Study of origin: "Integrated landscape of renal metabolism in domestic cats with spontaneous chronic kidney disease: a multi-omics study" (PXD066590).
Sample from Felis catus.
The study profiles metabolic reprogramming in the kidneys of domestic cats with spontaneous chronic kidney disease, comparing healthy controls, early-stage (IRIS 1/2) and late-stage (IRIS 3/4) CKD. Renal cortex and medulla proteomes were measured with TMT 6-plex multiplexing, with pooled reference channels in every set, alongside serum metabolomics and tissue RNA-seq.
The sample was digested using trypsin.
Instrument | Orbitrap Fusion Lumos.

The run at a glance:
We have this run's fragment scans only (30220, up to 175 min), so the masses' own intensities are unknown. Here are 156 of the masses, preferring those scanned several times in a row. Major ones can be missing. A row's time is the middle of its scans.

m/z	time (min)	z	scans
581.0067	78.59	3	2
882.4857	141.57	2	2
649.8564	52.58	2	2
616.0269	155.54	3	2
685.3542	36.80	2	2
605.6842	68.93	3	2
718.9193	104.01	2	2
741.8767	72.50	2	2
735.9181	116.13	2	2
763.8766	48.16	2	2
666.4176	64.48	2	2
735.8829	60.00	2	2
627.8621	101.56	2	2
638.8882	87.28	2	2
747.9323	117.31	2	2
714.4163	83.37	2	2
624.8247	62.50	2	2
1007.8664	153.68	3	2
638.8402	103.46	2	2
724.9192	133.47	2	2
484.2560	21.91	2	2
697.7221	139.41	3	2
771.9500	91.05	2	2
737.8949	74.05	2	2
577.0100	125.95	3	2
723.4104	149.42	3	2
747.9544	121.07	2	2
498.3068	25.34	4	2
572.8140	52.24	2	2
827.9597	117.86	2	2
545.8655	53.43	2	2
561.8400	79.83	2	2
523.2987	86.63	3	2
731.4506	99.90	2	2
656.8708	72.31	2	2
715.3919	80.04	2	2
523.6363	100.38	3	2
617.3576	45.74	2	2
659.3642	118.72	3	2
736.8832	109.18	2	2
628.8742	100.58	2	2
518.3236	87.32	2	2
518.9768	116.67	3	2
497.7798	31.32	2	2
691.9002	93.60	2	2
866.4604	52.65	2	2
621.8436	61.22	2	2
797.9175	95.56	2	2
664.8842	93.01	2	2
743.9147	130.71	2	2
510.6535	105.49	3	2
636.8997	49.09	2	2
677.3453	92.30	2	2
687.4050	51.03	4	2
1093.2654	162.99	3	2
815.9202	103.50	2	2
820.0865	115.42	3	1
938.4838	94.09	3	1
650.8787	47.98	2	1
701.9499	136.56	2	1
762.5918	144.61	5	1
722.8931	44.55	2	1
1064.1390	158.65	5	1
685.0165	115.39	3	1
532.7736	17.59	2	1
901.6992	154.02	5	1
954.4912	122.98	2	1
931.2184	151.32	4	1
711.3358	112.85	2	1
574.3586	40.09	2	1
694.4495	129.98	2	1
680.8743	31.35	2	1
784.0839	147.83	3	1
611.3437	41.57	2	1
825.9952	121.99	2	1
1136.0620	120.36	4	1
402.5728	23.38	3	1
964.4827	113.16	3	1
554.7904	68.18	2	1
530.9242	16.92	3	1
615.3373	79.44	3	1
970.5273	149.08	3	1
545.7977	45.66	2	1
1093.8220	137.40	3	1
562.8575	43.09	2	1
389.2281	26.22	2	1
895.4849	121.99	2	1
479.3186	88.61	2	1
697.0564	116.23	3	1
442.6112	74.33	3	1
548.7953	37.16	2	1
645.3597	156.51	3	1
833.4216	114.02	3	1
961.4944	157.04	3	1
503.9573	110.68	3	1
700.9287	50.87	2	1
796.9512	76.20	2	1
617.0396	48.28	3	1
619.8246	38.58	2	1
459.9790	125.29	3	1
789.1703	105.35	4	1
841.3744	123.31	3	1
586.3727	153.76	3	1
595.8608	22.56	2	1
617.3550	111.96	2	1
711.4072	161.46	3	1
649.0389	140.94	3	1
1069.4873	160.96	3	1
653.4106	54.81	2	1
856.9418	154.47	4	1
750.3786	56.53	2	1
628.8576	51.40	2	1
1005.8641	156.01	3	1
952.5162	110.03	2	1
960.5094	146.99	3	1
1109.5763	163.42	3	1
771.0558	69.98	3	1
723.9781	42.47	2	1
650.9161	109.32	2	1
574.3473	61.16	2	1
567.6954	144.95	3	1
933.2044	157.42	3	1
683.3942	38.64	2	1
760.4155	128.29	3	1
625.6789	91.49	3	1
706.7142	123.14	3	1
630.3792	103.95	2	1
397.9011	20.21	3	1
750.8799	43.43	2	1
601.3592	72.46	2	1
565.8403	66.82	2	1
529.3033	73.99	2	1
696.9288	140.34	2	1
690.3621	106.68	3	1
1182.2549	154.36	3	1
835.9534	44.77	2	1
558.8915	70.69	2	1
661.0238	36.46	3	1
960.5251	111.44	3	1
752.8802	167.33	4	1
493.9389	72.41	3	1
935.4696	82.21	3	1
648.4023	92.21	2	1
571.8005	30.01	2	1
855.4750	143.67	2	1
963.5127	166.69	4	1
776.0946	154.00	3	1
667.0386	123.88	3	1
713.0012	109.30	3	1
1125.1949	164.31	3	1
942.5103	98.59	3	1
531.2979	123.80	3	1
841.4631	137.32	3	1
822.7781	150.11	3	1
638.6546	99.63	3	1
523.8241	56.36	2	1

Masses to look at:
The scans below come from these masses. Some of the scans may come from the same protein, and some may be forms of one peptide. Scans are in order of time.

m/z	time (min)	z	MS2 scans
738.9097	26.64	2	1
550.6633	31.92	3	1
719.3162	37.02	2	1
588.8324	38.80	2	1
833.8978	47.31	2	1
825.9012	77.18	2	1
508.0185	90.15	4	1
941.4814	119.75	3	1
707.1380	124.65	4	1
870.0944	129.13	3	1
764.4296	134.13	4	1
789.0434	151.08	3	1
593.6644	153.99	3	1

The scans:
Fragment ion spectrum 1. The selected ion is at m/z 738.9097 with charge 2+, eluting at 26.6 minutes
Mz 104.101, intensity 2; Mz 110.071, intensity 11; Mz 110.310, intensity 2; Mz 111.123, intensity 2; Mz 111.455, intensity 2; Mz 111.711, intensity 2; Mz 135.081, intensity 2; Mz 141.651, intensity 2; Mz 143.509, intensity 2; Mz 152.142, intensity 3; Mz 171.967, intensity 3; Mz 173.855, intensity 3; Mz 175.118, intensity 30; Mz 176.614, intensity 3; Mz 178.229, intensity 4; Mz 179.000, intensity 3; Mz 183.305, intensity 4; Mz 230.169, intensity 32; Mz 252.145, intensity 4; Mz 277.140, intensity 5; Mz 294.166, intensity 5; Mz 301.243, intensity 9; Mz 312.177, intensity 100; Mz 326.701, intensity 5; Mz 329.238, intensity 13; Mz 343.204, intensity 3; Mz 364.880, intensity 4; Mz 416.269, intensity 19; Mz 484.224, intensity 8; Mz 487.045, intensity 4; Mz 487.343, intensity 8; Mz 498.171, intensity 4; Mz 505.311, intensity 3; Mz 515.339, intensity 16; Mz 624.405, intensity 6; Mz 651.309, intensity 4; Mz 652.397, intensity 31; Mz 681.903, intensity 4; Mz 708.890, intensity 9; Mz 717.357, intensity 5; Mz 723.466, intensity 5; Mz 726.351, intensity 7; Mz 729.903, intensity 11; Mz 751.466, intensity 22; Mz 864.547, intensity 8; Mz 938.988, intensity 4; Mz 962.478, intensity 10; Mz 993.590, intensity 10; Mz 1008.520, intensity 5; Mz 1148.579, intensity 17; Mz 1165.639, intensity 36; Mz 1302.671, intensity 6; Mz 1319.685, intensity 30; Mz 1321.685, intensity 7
Best match: [TMT6plex]-VSVHVIEGDHR, almost certain
Fragment annotation: 110.07 -> Imm-H, 175.12 -> y1, 230.17 -> tag ion, 294.17 -> y2-H2O, 301.24 -> a1, 312.18 -> y2, 329.24 -> b1, 416.27 -> b2, 484.22 -> y4, 487.34 -> a3, 515.34 -> b3, 624.41 -> a4, 652.40 -> b4, 723.47 -> a5, 726.35 -> y6, 729.90 -> prec-H2O++, 751.47 -> b5, 864.55 -> b6, 962.48 -> y8, 993.59 -> b7, 1148.58 -> y10, 1165.64 -> b9

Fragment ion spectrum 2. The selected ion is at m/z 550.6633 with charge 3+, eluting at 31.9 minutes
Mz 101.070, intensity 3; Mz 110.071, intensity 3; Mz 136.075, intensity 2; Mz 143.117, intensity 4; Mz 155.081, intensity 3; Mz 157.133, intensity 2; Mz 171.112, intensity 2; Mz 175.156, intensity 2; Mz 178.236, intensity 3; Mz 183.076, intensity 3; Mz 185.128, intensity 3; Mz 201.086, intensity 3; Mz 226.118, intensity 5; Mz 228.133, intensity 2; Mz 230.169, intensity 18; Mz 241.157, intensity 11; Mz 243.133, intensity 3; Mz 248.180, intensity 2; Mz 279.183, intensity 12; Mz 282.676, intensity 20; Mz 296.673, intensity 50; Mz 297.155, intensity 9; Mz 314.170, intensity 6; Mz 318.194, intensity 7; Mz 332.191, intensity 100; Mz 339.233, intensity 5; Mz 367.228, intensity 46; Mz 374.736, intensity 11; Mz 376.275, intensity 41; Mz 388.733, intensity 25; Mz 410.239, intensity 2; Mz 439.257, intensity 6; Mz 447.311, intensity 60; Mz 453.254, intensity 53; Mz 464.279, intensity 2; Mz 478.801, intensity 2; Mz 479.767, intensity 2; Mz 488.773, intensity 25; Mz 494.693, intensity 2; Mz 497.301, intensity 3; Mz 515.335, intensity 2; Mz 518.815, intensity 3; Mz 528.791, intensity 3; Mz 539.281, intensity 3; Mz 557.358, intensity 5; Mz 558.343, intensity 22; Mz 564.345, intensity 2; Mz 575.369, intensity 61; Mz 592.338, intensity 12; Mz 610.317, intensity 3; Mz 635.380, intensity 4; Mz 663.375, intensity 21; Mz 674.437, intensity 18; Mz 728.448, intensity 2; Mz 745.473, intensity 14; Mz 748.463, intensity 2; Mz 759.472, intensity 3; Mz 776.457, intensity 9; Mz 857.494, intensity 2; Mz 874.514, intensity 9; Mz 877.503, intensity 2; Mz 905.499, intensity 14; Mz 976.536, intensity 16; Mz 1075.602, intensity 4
Best match: [TMT6plex]-HPQALEAVQAK[TMT6plex], almost certain
Fragment annotation: 101.07 -> Imm-Q, 110.07 -> Imm-H, 143.12 -> internal-AV-CO, 157.13 -> internal-AL-CO, 171.11 -> internal-AV, 183.08 -> internal-EA-H2O, 185.13 -> internal-AL, 201.09 -> internal-EA, 226.12 -> internal-PQ, 228.13 -> internal-VQ, 230.17 -> tag ion, 243.13 -> internal-LE, 296.67 -> b3++, 297.16 -> internal-PQA, 314.17 -> internal-ALE, 332.19 -> b4++, 339.23 -> a1, 367.23 -> b1, 376.28 -> y1, 388.73 -> b5++, 410.24 -> internal-PQAL, 447.31 -> y2, 453.25 -> b6++, 464.28 -> b2, 479.77 -> b7-H2O++, 488.77 -> b7++, 539.28 -> internal-PQALE, 557.36 -> y3-H2O, 558.34 -> y3-NH3, 564.35 -> a3, 575.37 -> y3, 592.34 -> b3, 610.32 -> internal-PQALEA, 635.38 -> a4, 663.38 -> b4, 674.44 -> y4, 728.45 -> y5-NH3, 745.47 -> y5, 748.46 -> a5, 776.46 -> b5, 857.49 -> y6-NH3, 874.51 -> y6, 877.50 -> a6, 905.50 -> b6, 976.54 -> b7, 1075.60 -> b8

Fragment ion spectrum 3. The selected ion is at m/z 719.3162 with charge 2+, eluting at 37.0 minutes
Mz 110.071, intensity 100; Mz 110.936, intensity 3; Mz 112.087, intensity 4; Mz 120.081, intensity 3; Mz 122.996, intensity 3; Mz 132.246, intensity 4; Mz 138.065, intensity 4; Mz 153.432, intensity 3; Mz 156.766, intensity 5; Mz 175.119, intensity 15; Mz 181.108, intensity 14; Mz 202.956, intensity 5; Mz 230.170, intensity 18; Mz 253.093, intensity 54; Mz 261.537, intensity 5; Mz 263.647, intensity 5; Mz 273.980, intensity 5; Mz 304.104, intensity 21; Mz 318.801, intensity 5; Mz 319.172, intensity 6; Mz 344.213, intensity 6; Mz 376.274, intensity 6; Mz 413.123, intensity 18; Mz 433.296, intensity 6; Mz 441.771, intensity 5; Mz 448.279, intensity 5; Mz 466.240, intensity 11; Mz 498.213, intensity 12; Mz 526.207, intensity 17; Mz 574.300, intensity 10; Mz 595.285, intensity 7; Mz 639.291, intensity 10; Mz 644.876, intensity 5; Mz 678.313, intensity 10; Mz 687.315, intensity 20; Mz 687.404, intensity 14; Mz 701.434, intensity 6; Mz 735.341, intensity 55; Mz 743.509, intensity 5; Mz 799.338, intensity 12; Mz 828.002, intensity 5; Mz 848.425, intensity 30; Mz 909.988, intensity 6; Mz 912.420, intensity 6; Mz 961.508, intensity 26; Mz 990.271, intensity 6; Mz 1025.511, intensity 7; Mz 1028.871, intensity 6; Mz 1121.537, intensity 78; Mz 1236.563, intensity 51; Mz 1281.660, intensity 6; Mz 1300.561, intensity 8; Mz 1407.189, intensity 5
Best match: HDC[Carbamidomethyl]LLGM[Oxidation]EFSGR, almost certain
Fragment annotation: 110.07 -> Imm-H, 112.09 -> Imm-R-NH3, 120.08 -> Imm-F, 175.12 -> y1, 253.09 -> b2, 319.17 -> y3, 413.12 -> b3, 466.24 -> y4, 498.21 -> a4, 526.21 -> b4, 595.29 -> y5, 639.29 -> b5, 687.32 -> prec-CH4SO++, 735.34 -> y7-CH4SO, 799.34 -> y7, 848.43 -> y8-CH4SO, 912.42 -> y8, 961.51 -> y9-CH4SO, 1025.51 -> y9, 1121.54 -> y10-CH4SO, 1236.56 -> y11-CH4SO, 1300.56 -> y11

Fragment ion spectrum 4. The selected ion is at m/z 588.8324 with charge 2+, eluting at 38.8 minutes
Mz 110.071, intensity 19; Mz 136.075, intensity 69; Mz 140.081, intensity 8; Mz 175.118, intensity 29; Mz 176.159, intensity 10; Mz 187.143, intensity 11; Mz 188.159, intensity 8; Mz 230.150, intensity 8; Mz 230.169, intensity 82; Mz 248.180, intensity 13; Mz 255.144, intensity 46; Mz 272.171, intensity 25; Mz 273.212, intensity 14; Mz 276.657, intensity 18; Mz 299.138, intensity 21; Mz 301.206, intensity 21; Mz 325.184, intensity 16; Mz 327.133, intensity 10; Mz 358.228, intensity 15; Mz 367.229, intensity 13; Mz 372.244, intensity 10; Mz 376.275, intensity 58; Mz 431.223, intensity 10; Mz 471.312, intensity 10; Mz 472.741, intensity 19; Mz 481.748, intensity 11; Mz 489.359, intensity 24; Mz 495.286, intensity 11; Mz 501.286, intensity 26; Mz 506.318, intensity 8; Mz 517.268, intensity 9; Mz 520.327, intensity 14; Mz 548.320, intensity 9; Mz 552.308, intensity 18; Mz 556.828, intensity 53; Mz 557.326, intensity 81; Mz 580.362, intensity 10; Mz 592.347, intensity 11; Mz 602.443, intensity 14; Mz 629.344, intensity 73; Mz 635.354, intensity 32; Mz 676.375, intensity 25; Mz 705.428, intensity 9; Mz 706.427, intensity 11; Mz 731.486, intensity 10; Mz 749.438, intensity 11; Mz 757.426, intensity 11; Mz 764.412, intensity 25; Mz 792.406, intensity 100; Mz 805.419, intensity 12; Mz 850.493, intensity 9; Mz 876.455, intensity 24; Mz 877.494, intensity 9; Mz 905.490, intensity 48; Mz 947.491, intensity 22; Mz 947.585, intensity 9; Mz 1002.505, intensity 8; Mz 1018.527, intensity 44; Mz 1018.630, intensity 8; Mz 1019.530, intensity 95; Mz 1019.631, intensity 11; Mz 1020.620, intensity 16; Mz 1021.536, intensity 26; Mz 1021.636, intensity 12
Best match: [TMT6plex]-AAEQYIPR, almost certain
Fragment annotation: 136.08 -> Imm-Y, 175.12 -> y1, 230.17 -> tag ion, 255.14 -> y2-NH3, 272.17 -> y2, 273.21 -> a1, 301.21 -> b1, 372.24 -> b2, 501.29 -> b3, 548.32 -> y4, 629.34 -> b4, 676.38 -> y5, 764.41 -> a5, 792.41 -> b5, 805.42 -> y6, 876.46 -> y7, 877.49 -> a6, 905.49 -> b6

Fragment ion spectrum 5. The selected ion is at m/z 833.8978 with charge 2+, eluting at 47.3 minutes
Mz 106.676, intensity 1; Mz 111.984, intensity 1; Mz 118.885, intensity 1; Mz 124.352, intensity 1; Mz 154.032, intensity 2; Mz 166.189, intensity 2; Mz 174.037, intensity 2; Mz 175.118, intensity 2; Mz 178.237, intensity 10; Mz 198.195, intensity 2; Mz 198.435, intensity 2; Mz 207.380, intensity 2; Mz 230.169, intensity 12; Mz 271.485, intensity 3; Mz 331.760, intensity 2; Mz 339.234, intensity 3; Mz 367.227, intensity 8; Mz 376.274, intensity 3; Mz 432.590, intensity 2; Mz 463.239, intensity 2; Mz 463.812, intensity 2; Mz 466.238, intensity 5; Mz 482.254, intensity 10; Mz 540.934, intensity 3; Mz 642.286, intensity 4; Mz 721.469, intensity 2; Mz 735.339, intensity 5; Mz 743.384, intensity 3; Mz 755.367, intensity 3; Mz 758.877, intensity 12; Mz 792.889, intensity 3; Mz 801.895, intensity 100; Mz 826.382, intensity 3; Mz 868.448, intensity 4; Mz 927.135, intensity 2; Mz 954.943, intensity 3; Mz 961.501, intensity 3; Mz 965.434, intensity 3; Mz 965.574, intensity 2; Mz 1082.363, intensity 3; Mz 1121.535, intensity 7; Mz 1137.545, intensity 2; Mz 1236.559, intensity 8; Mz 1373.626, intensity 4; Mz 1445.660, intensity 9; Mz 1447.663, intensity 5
Against scan 3, the neutral mass is about 229.16 Da heavier. Shared peaks include scan 3's y1 and y4. Shifted by that mass: that scan's b2 to 482.25, b3 to 642.29, b4 to 755.37, b5 to 868.45.
Best match: [TMT6plex]-HDC[Carbamidomethyl]LLGM[Oxidation]EFSGR, almost certain
Fragment annotation: 175.12 -> y1, 230.17 -> tag ion, 339.23 -> a1, 367.23 -> b1, 463.24 -> b6++, 466.24 -> y4, 482.25 -> b2, 642.29 -> b3, 735.34 -> y7-CH4SO, 755.37 -> b4, 801.90 -> prec-CH4SO++, 868.45 -> b5, 961.50 -> y9-CH4SO, 1121.54 -> y10-CH4SO, 1137.55 -> b8-CH4SO, 1236.56 -> y11-CH4SO

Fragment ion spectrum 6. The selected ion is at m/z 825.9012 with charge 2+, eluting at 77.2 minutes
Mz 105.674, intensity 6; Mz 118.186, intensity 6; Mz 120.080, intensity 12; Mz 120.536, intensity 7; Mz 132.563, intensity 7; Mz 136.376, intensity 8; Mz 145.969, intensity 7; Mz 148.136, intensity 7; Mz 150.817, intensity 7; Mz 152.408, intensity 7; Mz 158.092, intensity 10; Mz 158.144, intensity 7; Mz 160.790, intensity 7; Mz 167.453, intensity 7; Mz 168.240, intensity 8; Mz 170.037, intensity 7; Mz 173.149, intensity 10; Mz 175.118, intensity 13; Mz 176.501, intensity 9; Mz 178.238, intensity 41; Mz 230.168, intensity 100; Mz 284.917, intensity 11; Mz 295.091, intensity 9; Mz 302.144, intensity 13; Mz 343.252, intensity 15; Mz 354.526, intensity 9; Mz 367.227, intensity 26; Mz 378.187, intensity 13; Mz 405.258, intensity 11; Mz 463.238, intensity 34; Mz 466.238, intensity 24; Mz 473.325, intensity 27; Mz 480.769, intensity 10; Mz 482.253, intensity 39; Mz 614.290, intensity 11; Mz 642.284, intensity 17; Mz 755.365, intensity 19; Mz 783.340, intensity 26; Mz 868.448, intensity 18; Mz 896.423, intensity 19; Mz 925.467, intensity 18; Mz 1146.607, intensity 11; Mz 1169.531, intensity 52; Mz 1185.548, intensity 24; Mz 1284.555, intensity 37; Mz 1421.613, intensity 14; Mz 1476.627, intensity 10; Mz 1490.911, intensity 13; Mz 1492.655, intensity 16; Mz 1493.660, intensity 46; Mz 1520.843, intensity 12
Compared with scan 5, the neutral mass is about 15.99 Da lighter. Recurring here: scan 5's b1, b2, b3, b4, b5, b6++, y1 and y4.
Best match: [TMT6plex]-HDC[Carbamidomethyl]LLGMEFSGR, almost certain
Fragment annotation: 120.08 -> Imm-F, 158.09 -> y1-NH3, 175.12 -> y1, 230.17 -> tag ion, 302.14 -> y3-NH3, 367.23 -> b1, 463.24 -> b6++, 466.24 -> y4, 482.25 -> b2, 614.29 -> a3, 642.28 -> b3, 755.37 -> b4, 783.34 -> y7, 868.45 -> b5, 896.42 -> y8, 925.47 -> b6, 1169.53 -> y10, 1185.55 -> b8, 1284.56 -> y11

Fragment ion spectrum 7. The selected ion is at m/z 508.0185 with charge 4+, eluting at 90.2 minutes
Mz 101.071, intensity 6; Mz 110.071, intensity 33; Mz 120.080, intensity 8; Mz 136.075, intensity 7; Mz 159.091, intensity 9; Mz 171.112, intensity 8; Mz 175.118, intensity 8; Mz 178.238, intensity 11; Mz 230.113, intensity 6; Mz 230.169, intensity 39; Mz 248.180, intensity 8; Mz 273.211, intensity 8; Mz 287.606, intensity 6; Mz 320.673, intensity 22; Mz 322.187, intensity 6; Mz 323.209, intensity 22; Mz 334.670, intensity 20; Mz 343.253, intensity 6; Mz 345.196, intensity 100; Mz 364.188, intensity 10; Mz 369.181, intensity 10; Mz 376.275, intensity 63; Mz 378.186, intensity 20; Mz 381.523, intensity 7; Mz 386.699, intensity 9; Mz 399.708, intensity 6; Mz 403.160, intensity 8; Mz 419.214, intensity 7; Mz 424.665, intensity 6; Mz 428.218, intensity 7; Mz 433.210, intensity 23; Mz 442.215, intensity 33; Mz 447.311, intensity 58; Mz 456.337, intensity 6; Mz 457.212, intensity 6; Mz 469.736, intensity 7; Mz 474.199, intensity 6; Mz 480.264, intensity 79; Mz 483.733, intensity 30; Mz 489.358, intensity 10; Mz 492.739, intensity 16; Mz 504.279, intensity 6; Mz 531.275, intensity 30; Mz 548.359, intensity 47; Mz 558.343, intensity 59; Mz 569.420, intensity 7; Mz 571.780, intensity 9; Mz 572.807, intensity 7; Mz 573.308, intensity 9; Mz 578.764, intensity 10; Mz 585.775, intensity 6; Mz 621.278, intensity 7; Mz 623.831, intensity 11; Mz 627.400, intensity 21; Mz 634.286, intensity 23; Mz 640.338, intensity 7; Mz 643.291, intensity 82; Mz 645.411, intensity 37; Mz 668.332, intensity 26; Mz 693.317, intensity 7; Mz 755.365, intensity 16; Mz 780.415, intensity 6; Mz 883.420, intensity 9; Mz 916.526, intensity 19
Best match: [TMT6plex]-WDHSQTWDVPTAK[TMT6plex], almost certain
Fragment annotation: 101.07 -> Imm-Q, 110.07 -> Imm-H, 159.09 -> Imm-W, 230.11 -> internal-QT, 230.17 -> tag ion, 323.21 -> y4++, 334.67 -> b3++, 369.18 -> b4-H2O++, 376.28 -> y1, 378.19 -> b4++, 403.16 -> internal-TWD, 433.21 -> b5-H2O++, 442.22 -> b5++, 447.31 -> y2, 483.73 -> b6-H2O++, 492.74 -> b6++, 531.28 -> b2, 548.36 -> y3, 585.78 -> b7++, 627.40 -> y4-H2O, 634.29 -> b8-H2O++, 640.34 -> a3, 643.29 -> b8++, 645.41 -> y4, 668.33 -> b3, 755.37 -> b4, 883.42 -> b5

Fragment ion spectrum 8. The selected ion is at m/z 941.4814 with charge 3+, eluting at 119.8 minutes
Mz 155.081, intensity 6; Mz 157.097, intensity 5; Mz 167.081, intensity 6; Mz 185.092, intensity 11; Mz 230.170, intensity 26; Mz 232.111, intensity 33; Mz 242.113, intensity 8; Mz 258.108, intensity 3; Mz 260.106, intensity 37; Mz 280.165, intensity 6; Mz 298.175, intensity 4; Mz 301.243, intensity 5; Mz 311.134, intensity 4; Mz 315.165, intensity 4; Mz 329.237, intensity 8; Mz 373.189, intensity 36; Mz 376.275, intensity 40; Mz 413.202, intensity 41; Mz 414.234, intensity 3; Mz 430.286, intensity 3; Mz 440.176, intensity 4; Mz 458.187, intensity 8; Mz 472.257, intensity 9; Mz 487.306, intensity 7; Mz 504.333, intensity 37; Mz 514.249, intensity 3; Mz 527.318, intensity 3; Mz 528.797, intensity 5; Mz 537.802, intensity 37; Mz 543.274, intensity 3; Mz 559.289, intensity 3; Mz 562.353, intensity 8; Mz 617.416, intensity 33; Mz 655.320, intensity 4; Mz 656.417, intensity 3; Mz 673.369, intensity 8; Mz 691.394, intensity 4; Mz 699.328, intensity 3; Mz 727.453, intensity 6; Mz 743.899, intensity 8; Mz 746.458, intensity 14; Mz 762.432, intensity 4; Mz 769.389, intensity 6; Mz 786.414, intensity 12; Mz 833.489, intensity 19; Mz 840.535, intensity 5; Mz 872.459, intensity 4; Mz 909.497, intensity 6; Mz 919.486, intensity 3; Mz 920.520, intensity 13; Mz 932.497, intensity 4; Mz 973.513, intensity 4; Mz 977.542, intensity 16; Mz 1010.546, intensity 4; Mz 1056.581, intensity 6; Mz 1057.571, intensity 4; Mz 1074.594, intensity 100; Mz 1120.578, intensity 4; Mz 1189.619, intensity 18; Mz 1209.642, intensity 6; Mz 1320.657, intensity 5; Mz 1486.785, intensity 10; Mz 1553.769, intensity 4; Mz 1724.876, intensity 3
Best match: C[Carbamidomethyl]VLVSNLSSTSSTPSLDPGSSELQK[TMT6plex], almost certain
Fragment annotation: 155.08 -> internal-PG, 157.10 -> internal-PS-CO, 167.08 -> internal-PS-H2O, 185.09 -> internal-PS, 230.17 -> tag ion, 232.11 -> a2, 242.11 -> internal-PGS, 260.11 -> b2, 280.17 -> internal-PSL-H2O, 298.18 -> internal-PSL, 315.17 -> internal-SNL, 373.19 -> b3, 376.28 -> y1, 413.20 -> internal-PSLD, 414.23 -> internal-LVSN, 458.19 -> internal-PGSSE, 472.26 -> b4, 487.31 -> y2-NH3, 504.33 -> y2, 528.80 -> y8-H2O++, 537.80 -> y8++, 559.29 -> b5, 617.42 -> y3, 655.32 -> b6-H2O, 743.90 -> y12++, 746.46 -> y4, 769.39 -> b7-NH3, 786.41 -> b7, 833.49 -> y5, 920.52 -> y6, 977.54 -> y7, 1056.58 -> y8-H2O, 1057.57 -> y8-NH3, 1074.59 -> y8, 1189.62 -> y9, 1486.79 -> y12

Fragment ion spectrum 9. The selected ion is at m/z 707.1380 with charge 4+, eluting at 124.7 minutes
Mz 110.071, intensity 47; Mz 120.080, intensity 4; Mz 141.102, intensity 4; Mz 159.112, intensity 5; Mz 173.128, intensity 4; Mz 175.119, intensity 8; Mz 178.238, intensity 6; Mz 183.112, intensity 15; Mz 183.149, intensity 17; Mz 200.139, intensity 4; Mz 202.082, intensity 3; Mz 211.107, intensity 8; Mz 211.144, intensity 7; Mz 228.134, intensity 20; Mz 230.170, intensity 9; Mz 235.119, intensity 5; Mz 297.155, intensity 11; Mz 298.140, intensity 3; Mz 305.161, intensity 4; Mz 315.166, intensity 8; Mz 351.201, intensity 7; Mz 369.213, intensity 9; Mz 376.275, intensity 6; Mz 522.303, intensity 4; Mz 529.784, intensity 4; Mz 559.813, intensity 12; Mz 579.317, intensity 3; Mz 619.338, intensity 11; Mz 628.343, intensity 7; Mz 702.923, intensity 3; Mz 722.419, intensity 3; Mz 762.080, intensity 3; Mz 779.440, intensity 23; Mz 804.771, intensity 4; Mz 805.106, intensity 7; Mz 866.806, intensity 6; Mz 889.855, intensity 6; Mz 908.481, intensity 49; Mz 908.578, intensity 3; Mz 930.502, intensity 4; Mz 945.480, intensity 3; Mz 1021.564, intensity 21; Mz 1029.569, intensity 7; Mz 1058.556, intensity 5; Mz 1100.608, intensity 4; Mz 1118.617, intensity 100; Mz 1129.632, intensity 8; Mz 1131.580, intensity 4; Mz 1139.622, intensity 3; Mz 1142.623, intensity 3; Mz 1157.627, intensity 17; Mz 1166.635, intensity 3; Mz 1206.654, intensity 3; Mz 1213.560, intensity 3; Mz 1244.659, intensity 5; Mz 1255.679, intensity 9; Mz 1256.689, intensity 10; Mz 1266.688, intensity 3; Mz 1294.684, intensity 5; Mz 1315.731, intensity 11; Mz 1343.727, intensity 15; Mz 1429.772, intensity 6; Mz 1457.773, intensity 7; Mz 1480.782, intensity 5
Best match: LNSVQSSERPLFLVHPIEGSITVFR, almost certain
Fragment annotation: 110.07 -> Imm-H, 120.08 -> Imm-F, 175.12 -> y1, 183.15 -> internal-PL-CO, 200.14 -> a2, 202.08 -> internal-NS, 211.11 -> b2-NH3, 211.14 -> internal-PL, 228.13 -> b2, 235.12 -> internal-HP, 297.16 -> b3-H2O, 298.14 -> b3-NH3, 305.16 -> y2-NH3, 315.17 -> b3, 522.30 -> y4, 559.81 -> y10++, 619.34 -> y11-H2O++, 628.34 -> y11++, 722.42 -> y6, 762.08 -> y20+++, 779.44 -> y7, 804.77 -> y21+++, 805.11 -> y21+++ iso1, 866.81 -> y23+++, 908.48 -> y8, 1021.56 -> y9, 1100.61 -> y10-H2O, 1118.62 -> y10, 1142.62 -> y20++, 1206.65 -> y21++, 1255.68 -> y11, 1256.69 -> y11 iso1

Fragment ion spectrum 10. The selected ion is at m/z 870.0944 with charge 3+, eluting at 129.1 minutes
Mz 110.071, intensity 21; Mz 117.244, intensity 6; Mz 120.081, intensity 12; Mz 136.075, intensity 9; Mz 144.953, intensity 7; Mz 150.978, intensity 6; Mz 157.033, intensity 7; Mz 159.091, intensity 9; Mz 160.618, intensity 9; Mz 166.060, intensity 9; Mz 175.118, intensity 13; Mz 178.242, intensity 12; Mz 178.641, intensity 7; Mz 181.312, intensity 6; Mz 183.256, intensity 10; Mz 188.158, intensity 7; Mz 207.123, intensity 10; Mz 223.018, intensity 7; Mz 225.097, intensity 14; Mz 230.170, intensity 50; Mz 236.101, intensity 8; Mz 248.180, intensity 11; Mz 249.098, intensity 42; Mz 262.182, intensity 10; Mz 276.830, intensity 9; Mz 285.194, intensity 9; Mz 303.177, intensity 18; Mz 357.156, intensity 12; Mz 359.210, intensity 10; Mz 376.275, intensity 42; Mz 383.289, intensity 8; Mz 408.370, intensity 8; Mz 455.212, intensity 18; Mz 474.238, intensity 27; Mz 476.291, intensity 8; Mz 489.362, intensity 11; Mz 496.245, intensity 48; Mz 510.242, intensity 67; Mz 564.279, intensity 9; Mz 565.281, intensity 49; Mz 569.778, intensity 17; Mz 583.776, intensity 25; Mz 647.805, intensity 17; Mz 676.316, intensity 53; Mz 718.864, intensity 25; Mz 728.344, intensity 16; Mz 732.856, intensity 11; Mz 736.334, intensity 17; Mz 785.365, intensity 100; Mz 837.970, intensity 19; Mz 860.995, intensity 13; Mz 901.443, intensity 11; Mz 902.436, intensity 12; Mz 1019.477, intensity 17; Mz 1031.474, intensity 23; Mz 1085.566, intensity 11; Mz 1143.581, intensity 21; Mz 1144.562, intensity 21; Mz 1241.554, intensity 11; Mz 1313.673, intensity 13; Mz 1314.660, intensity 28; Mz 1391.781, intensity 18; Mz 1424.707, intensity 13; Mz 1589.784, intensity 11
Best match: [TMT6plex]-GYDYGPHFQGILEAN[Deamidated]LEGNAGR, more likely than not; else [TMT6plex]-GYDYGPHFQGILEANLEGN[Deamidated]AGR, less likely
Localization is not certain.
Fragment annotation, taking the likeliest candidate: 110.07 -> Imm-H, 120.08 -> Imm-F, 136.08 -> Imm-Y, 175.12 -> y1, 230.17 -> tag ion, 303.18 -> y3, 474.24 -> y5, 510.24 -> b7++, 565.28 -> b3, 583.78 -> b8++, 647.81 -> b9++, 676.32 -> b10++, 728.34 -> b4, 732.86 -> b11++, 785.37 -> b5, 902.44 -> y9, 1019.48 -> b7, 1031.47 -> y10, 1144.56 -> y11, 1314.66 -> y13, 1424.71 -> y14-H2O, 1589.78 -> y15

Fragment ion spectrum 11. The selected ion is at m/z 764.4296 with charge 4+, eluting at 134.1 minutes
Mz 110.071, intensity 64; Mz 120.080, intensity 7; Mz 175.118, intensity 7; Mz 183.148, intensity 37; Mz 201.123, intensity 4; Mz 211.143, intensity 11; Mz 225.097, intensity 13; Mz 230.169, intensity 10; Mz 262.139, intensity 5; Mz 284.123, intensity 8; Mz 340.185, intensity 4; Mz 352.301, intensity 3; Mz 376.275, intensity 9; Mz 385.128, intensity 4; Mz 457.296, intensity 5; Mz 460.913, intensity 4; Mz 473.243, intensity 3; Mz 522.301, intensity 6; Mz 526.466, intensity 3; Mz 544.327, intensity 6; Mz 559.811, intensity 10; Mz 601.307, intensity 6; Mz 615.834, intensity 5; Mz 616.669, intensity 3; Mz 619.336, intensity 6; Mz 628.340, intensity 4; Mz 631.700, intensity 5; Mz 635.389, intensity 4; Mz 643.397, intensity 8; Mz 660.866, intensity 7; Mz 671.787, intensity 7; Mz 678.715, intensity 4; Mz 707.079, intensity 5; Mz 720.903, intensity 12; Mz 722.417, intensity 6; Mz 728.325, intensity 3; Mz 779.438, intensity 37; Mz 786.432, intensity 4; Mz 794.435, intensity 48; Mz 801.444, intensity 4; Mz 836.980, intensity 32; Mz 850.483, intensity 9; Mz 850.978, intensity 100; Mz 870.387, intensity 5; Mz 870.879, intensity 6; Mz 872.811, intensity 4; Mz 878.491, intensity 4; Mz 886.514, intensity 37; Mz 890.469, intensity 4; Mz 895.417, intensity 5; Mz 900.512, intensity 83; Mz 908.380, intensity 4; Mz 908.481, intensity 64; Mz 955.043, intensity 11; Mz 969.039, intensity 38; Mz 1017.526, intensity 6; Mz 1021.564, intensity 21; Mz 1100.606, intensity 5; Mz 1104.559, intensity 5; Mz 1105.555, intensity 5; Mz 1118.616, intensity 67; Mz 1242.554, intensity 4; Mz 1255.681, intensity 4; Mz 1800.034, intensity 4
Against scan 9, the neutral mass is about 229.17 Da heavier. Shared peaks include that scan's y6, y7, y8, y9, y10, y10++, y11 and y11++. Shifted by that mass: that scan's b2 to 457.30, b3 to 544.33.
Best match: [TMT6plex]-LNSVQSSERPLFLVHPIEGSITVFR, almost certain
Fragment annotation: 110.07 -> Imm-H, 120.08 -> Imm-F, 175.12 -> y1, 183.15 -> internal-PL-CO, 201.12 -> internal-SI, 211.14 -> internal-PL, 230.17 -> tag ion, 340.19 -> internal-PIE, 457.30 -> b2, 522.30 -> y4, 544.33 -> b3, 559.81 -> y10++, 615.83 -> b9++, 619.34 -> y11-H2O++, 628.34 -> y11++, 635.39 -> y5, 643.40 -> b4, 678.72 -> b16+++, 720.90 -> b11++, 722.42 -> y6, 779.44 -> y7, 794.44 -> b12++, 850.98 -> b13++, 890.47 -> y8-H2O, 900.51 -> b14++, 908.48 -> y8, 969.04 -> b15++, 1021.56 -> y9, 1100.61 -> y10-H2O, 1118.62 -> y10, 1255.68 -> y11

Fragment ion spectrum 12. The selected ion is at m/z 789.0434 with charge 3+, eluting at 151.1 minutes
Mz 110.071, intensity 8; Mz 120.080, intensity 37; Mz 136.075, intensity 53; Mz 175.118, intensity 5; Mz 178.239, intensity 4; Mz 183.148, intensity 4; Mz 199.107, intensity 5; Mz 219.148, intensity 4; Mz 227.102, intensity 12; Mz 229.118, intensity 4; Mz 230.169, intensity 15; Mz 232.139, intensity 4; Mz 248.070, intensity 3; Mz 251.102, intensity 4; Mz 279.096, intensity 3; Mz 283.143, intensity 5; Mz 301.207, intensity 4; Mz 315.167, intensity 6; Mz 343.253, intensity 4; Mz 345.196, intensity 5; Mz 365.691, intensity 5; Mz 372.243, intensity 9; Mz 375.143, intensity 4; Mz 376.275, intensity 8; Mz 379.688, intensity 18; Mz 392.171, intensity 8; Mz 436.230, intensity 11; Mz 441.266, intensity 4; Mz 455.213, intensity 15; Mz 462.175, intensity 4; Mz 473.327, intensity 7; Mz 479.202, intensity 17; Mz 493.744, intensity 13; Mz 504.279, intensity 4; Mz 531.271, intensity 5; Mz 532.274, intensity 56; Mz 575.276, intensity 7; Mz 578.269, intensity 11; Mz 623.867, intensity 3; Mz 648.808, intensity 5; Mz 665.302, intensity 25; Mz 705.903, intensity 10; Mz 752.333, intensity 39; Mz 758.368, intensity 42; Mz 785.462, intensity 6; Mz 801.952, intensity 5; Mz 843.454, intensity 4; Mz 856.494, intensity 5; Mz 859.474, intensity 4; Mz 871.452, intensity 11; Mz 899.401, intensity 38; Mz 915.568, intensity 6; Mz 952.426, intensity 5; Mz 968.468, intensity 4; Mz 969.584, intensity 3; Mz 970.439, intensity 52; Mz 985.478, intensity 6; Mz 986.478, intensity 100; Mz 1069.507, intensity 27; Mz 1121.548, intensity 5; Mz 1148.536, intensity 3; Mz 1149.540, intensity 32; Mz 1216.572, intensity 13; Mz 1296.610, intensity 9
Best match: [TMT6plex]-AAC[Carbamidomethyl]PELDYFVAFSSVSC[Carbamidomethyl]GR, almost certain
Fragment annotation: 120.08 -> Imm-F, 136.08 -> Imm-Y, 175.12 -> y1, 199.11 -> internal-PE-CO, 227.10 -> internal-PE, 229.12 -> internal-LD, 230.17 -> tag ion, 232.14 -> y2, 248.07 -> internal-SC[Carbamidomethyl], 251.10 -> internal-DY-CO, 279.10 -> internal-DY, 301.21 -> b1, 372.24 -> b2, 375.14 -> y3-NH3, 392.17 -> y3, 455.21 -> internal-PELD, 462.18 -> y4-NH3, 479.20 -> y4, 504.28 -> a3, 532.27 -> b3, 578.27 -> y5, 665.30 -> y6, 752.33 -> y7, 758.37 -> b5, 843.45 -> a6, 871.45 -> b6, 899.40 -> y8, 952.43 -> y9-H2O, 968.47 -> b7-H2O, 970.44 -> y9, 986.48 -> b7, 1069.51 -> y10, 1121.55 -> a8, 1149.54 -> b8, 1216.57 -> y11, 1296.61 -> b9

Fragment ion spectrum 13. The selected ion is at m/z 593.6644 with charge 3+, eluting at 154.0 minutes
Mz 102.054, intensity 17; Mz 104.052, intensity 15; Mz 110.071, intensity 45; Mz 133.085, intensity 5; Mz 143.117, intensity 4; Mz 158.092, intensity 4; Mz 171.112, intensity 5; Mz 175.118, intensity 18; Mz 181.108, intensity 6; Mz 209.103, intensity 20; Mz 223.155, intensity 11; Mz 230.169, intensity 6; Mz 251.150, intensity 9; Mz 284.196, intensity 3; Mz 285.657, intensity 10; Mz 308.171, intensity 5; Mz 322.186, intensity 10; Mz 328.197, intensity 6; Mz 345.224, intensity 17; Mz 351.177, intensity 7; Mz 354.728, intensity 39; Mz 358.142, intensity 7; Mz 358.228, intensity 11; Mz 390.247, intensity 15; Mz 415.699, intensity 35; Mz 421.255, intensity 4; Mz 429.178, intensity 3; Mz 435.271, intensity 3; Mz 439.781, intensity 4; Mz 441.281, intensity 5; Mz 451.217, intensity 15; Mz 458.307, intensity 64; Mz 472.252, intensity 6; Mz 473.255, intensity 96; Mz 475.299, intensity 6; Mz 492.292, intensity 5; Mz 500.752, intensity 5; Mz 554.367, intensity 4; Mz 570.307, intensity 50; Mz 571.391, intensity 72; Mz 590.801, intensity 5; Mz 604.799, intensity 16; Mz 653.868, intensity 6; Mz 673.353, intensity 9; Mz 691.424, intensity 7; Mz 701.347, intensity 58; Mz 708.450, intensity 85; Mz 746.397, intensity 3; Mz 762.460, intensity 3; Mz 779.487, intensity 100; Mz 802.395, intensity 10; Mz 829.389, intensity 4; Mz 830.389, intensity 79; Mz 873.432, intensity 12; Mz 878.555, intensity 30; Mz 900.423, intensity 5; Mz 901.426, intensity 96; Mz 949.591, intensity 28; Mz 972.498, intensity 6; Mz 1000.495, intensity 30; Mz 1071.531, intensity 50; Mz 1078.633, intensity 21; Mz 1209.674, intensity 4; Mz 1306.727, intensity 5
Best match: [TMT6plex]-QDPMEAVAHILGIR, almost certain
Fragment annotation: 102.05 -> Imm-E, 104.05 -> Imm-M, 110.07 -> Imm-H, 143.12 -> internal-AV-CO, 158.09 -> y1-NH3, 171.11 -> internal-AV, 175.12 -> y1, 181.11 -> internal-AH-CO, 209.10 -> internal-AH, 223.16 -> internal-HI-CO, 230.17 -> tag ion, 251.15 -> internal-HI, 284.20 -> internal-ILG, 308.17 -> internal-VAH, 322.19 -> internal-AHI, 328.20 -> y3-NH3, 345.22 -> y3, 354.73 -> y6++, 358.14 -> internal-PME, 358.23 -> b1, 390.25 -> y7++, 421.26 -> internal-VAHI, 429.18 -> internal-PMEA, 435.27 -> internal-AHIL, 439.78 -> y8++, 441.28 -> y4-NH3, 458.31 -> y4, 473.26 -> b2, 475.30 -> y9++, 554.37 -> y5-NH3, 570.31 -> b3, 571.39 -> y5, 604.80 -> b9++, 653.87 -> y12++, 673.35 -> a4, 691.42 -> y6-NH3, 701.35 -> b4, 708.45 -> y6, 746.40 -> b12++, 762.46 -> y7-NH3, 779.49 -> y7, 802.40 -> a5, 830.39 -> b5, 873.43 -> a6, 878.56 -> y8, 901.43 -> b6, 949.59 -> y9, 972.50 -> a7, 1000.50 -> b7, 1071.53 -> b8, 1078.63 -> y10, 1209.67 -> y11, 1306.73 -> y12

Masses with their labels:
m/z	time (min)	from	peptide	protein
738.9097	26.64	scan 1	[TMT6plex]-VSVHVIEGDHR	FASN
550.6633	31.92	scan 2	[TMT6plex]-HPQALEAVQAK[TMT6plex]	FASN
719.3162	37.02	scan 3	HDC[Carbamidomethyl]LLGM[Oxidation]EFSGR	FASN
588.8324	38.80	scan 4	[TMT6plex]-AAEQYIPR	FASN
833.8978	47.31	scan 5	[TMT6plex]-HDC[Carbamidomethyl]LLGM[Oxidation]EFSGR	FASN
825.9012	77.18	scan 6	[TMT6plex]-HDC[Carbamidomethyl]LLGMEFSGR	FASN
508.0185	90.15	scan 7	[TMT6plex]-WDHSQTWDVPTAK[TMT6plex]	FASN
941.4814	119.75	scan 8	C[Carbamidomethyl]VLVSNLSSTSSTPSLDPGSSELQK[TMT6plex]	FASN
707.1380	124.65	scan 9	LNSVQSSERPLFLVHPIEGSITVFR	FASN
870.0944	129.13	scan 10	[TMT6plex]-GYDYGPHFQGILEAN[Deamidated]LEGNAGR (site uncertain)	FASN
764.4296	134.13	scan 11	[TMT6plex]-LNSVQSSERPLFLVHPIEGSITVFR	FASN
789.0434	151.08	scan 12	[TMT6plex]-AAC[Carbamidomethyl]PELDYFVAFSSVSC[Carbamidomethyl]GR	FASN
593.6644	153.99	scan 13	[TMT6plex]-QDPMEAVAHILGIR	FASN

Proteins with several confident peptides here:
- Scans 1, 2, 3, 4, 5, 6, 7, 8, 9, 10, 11, 12 and 13: 10 peptides of Fatty acid synthase (FASN, A0ABI7YDG3). These scans cover residues 989-1001, 1153-1174, 1431-1441, 1626-1650, 1750-1761, 2163-2181, 2281-2294, 2390-2414, 2586-2593 and 2629-2639 of its 2668 residues.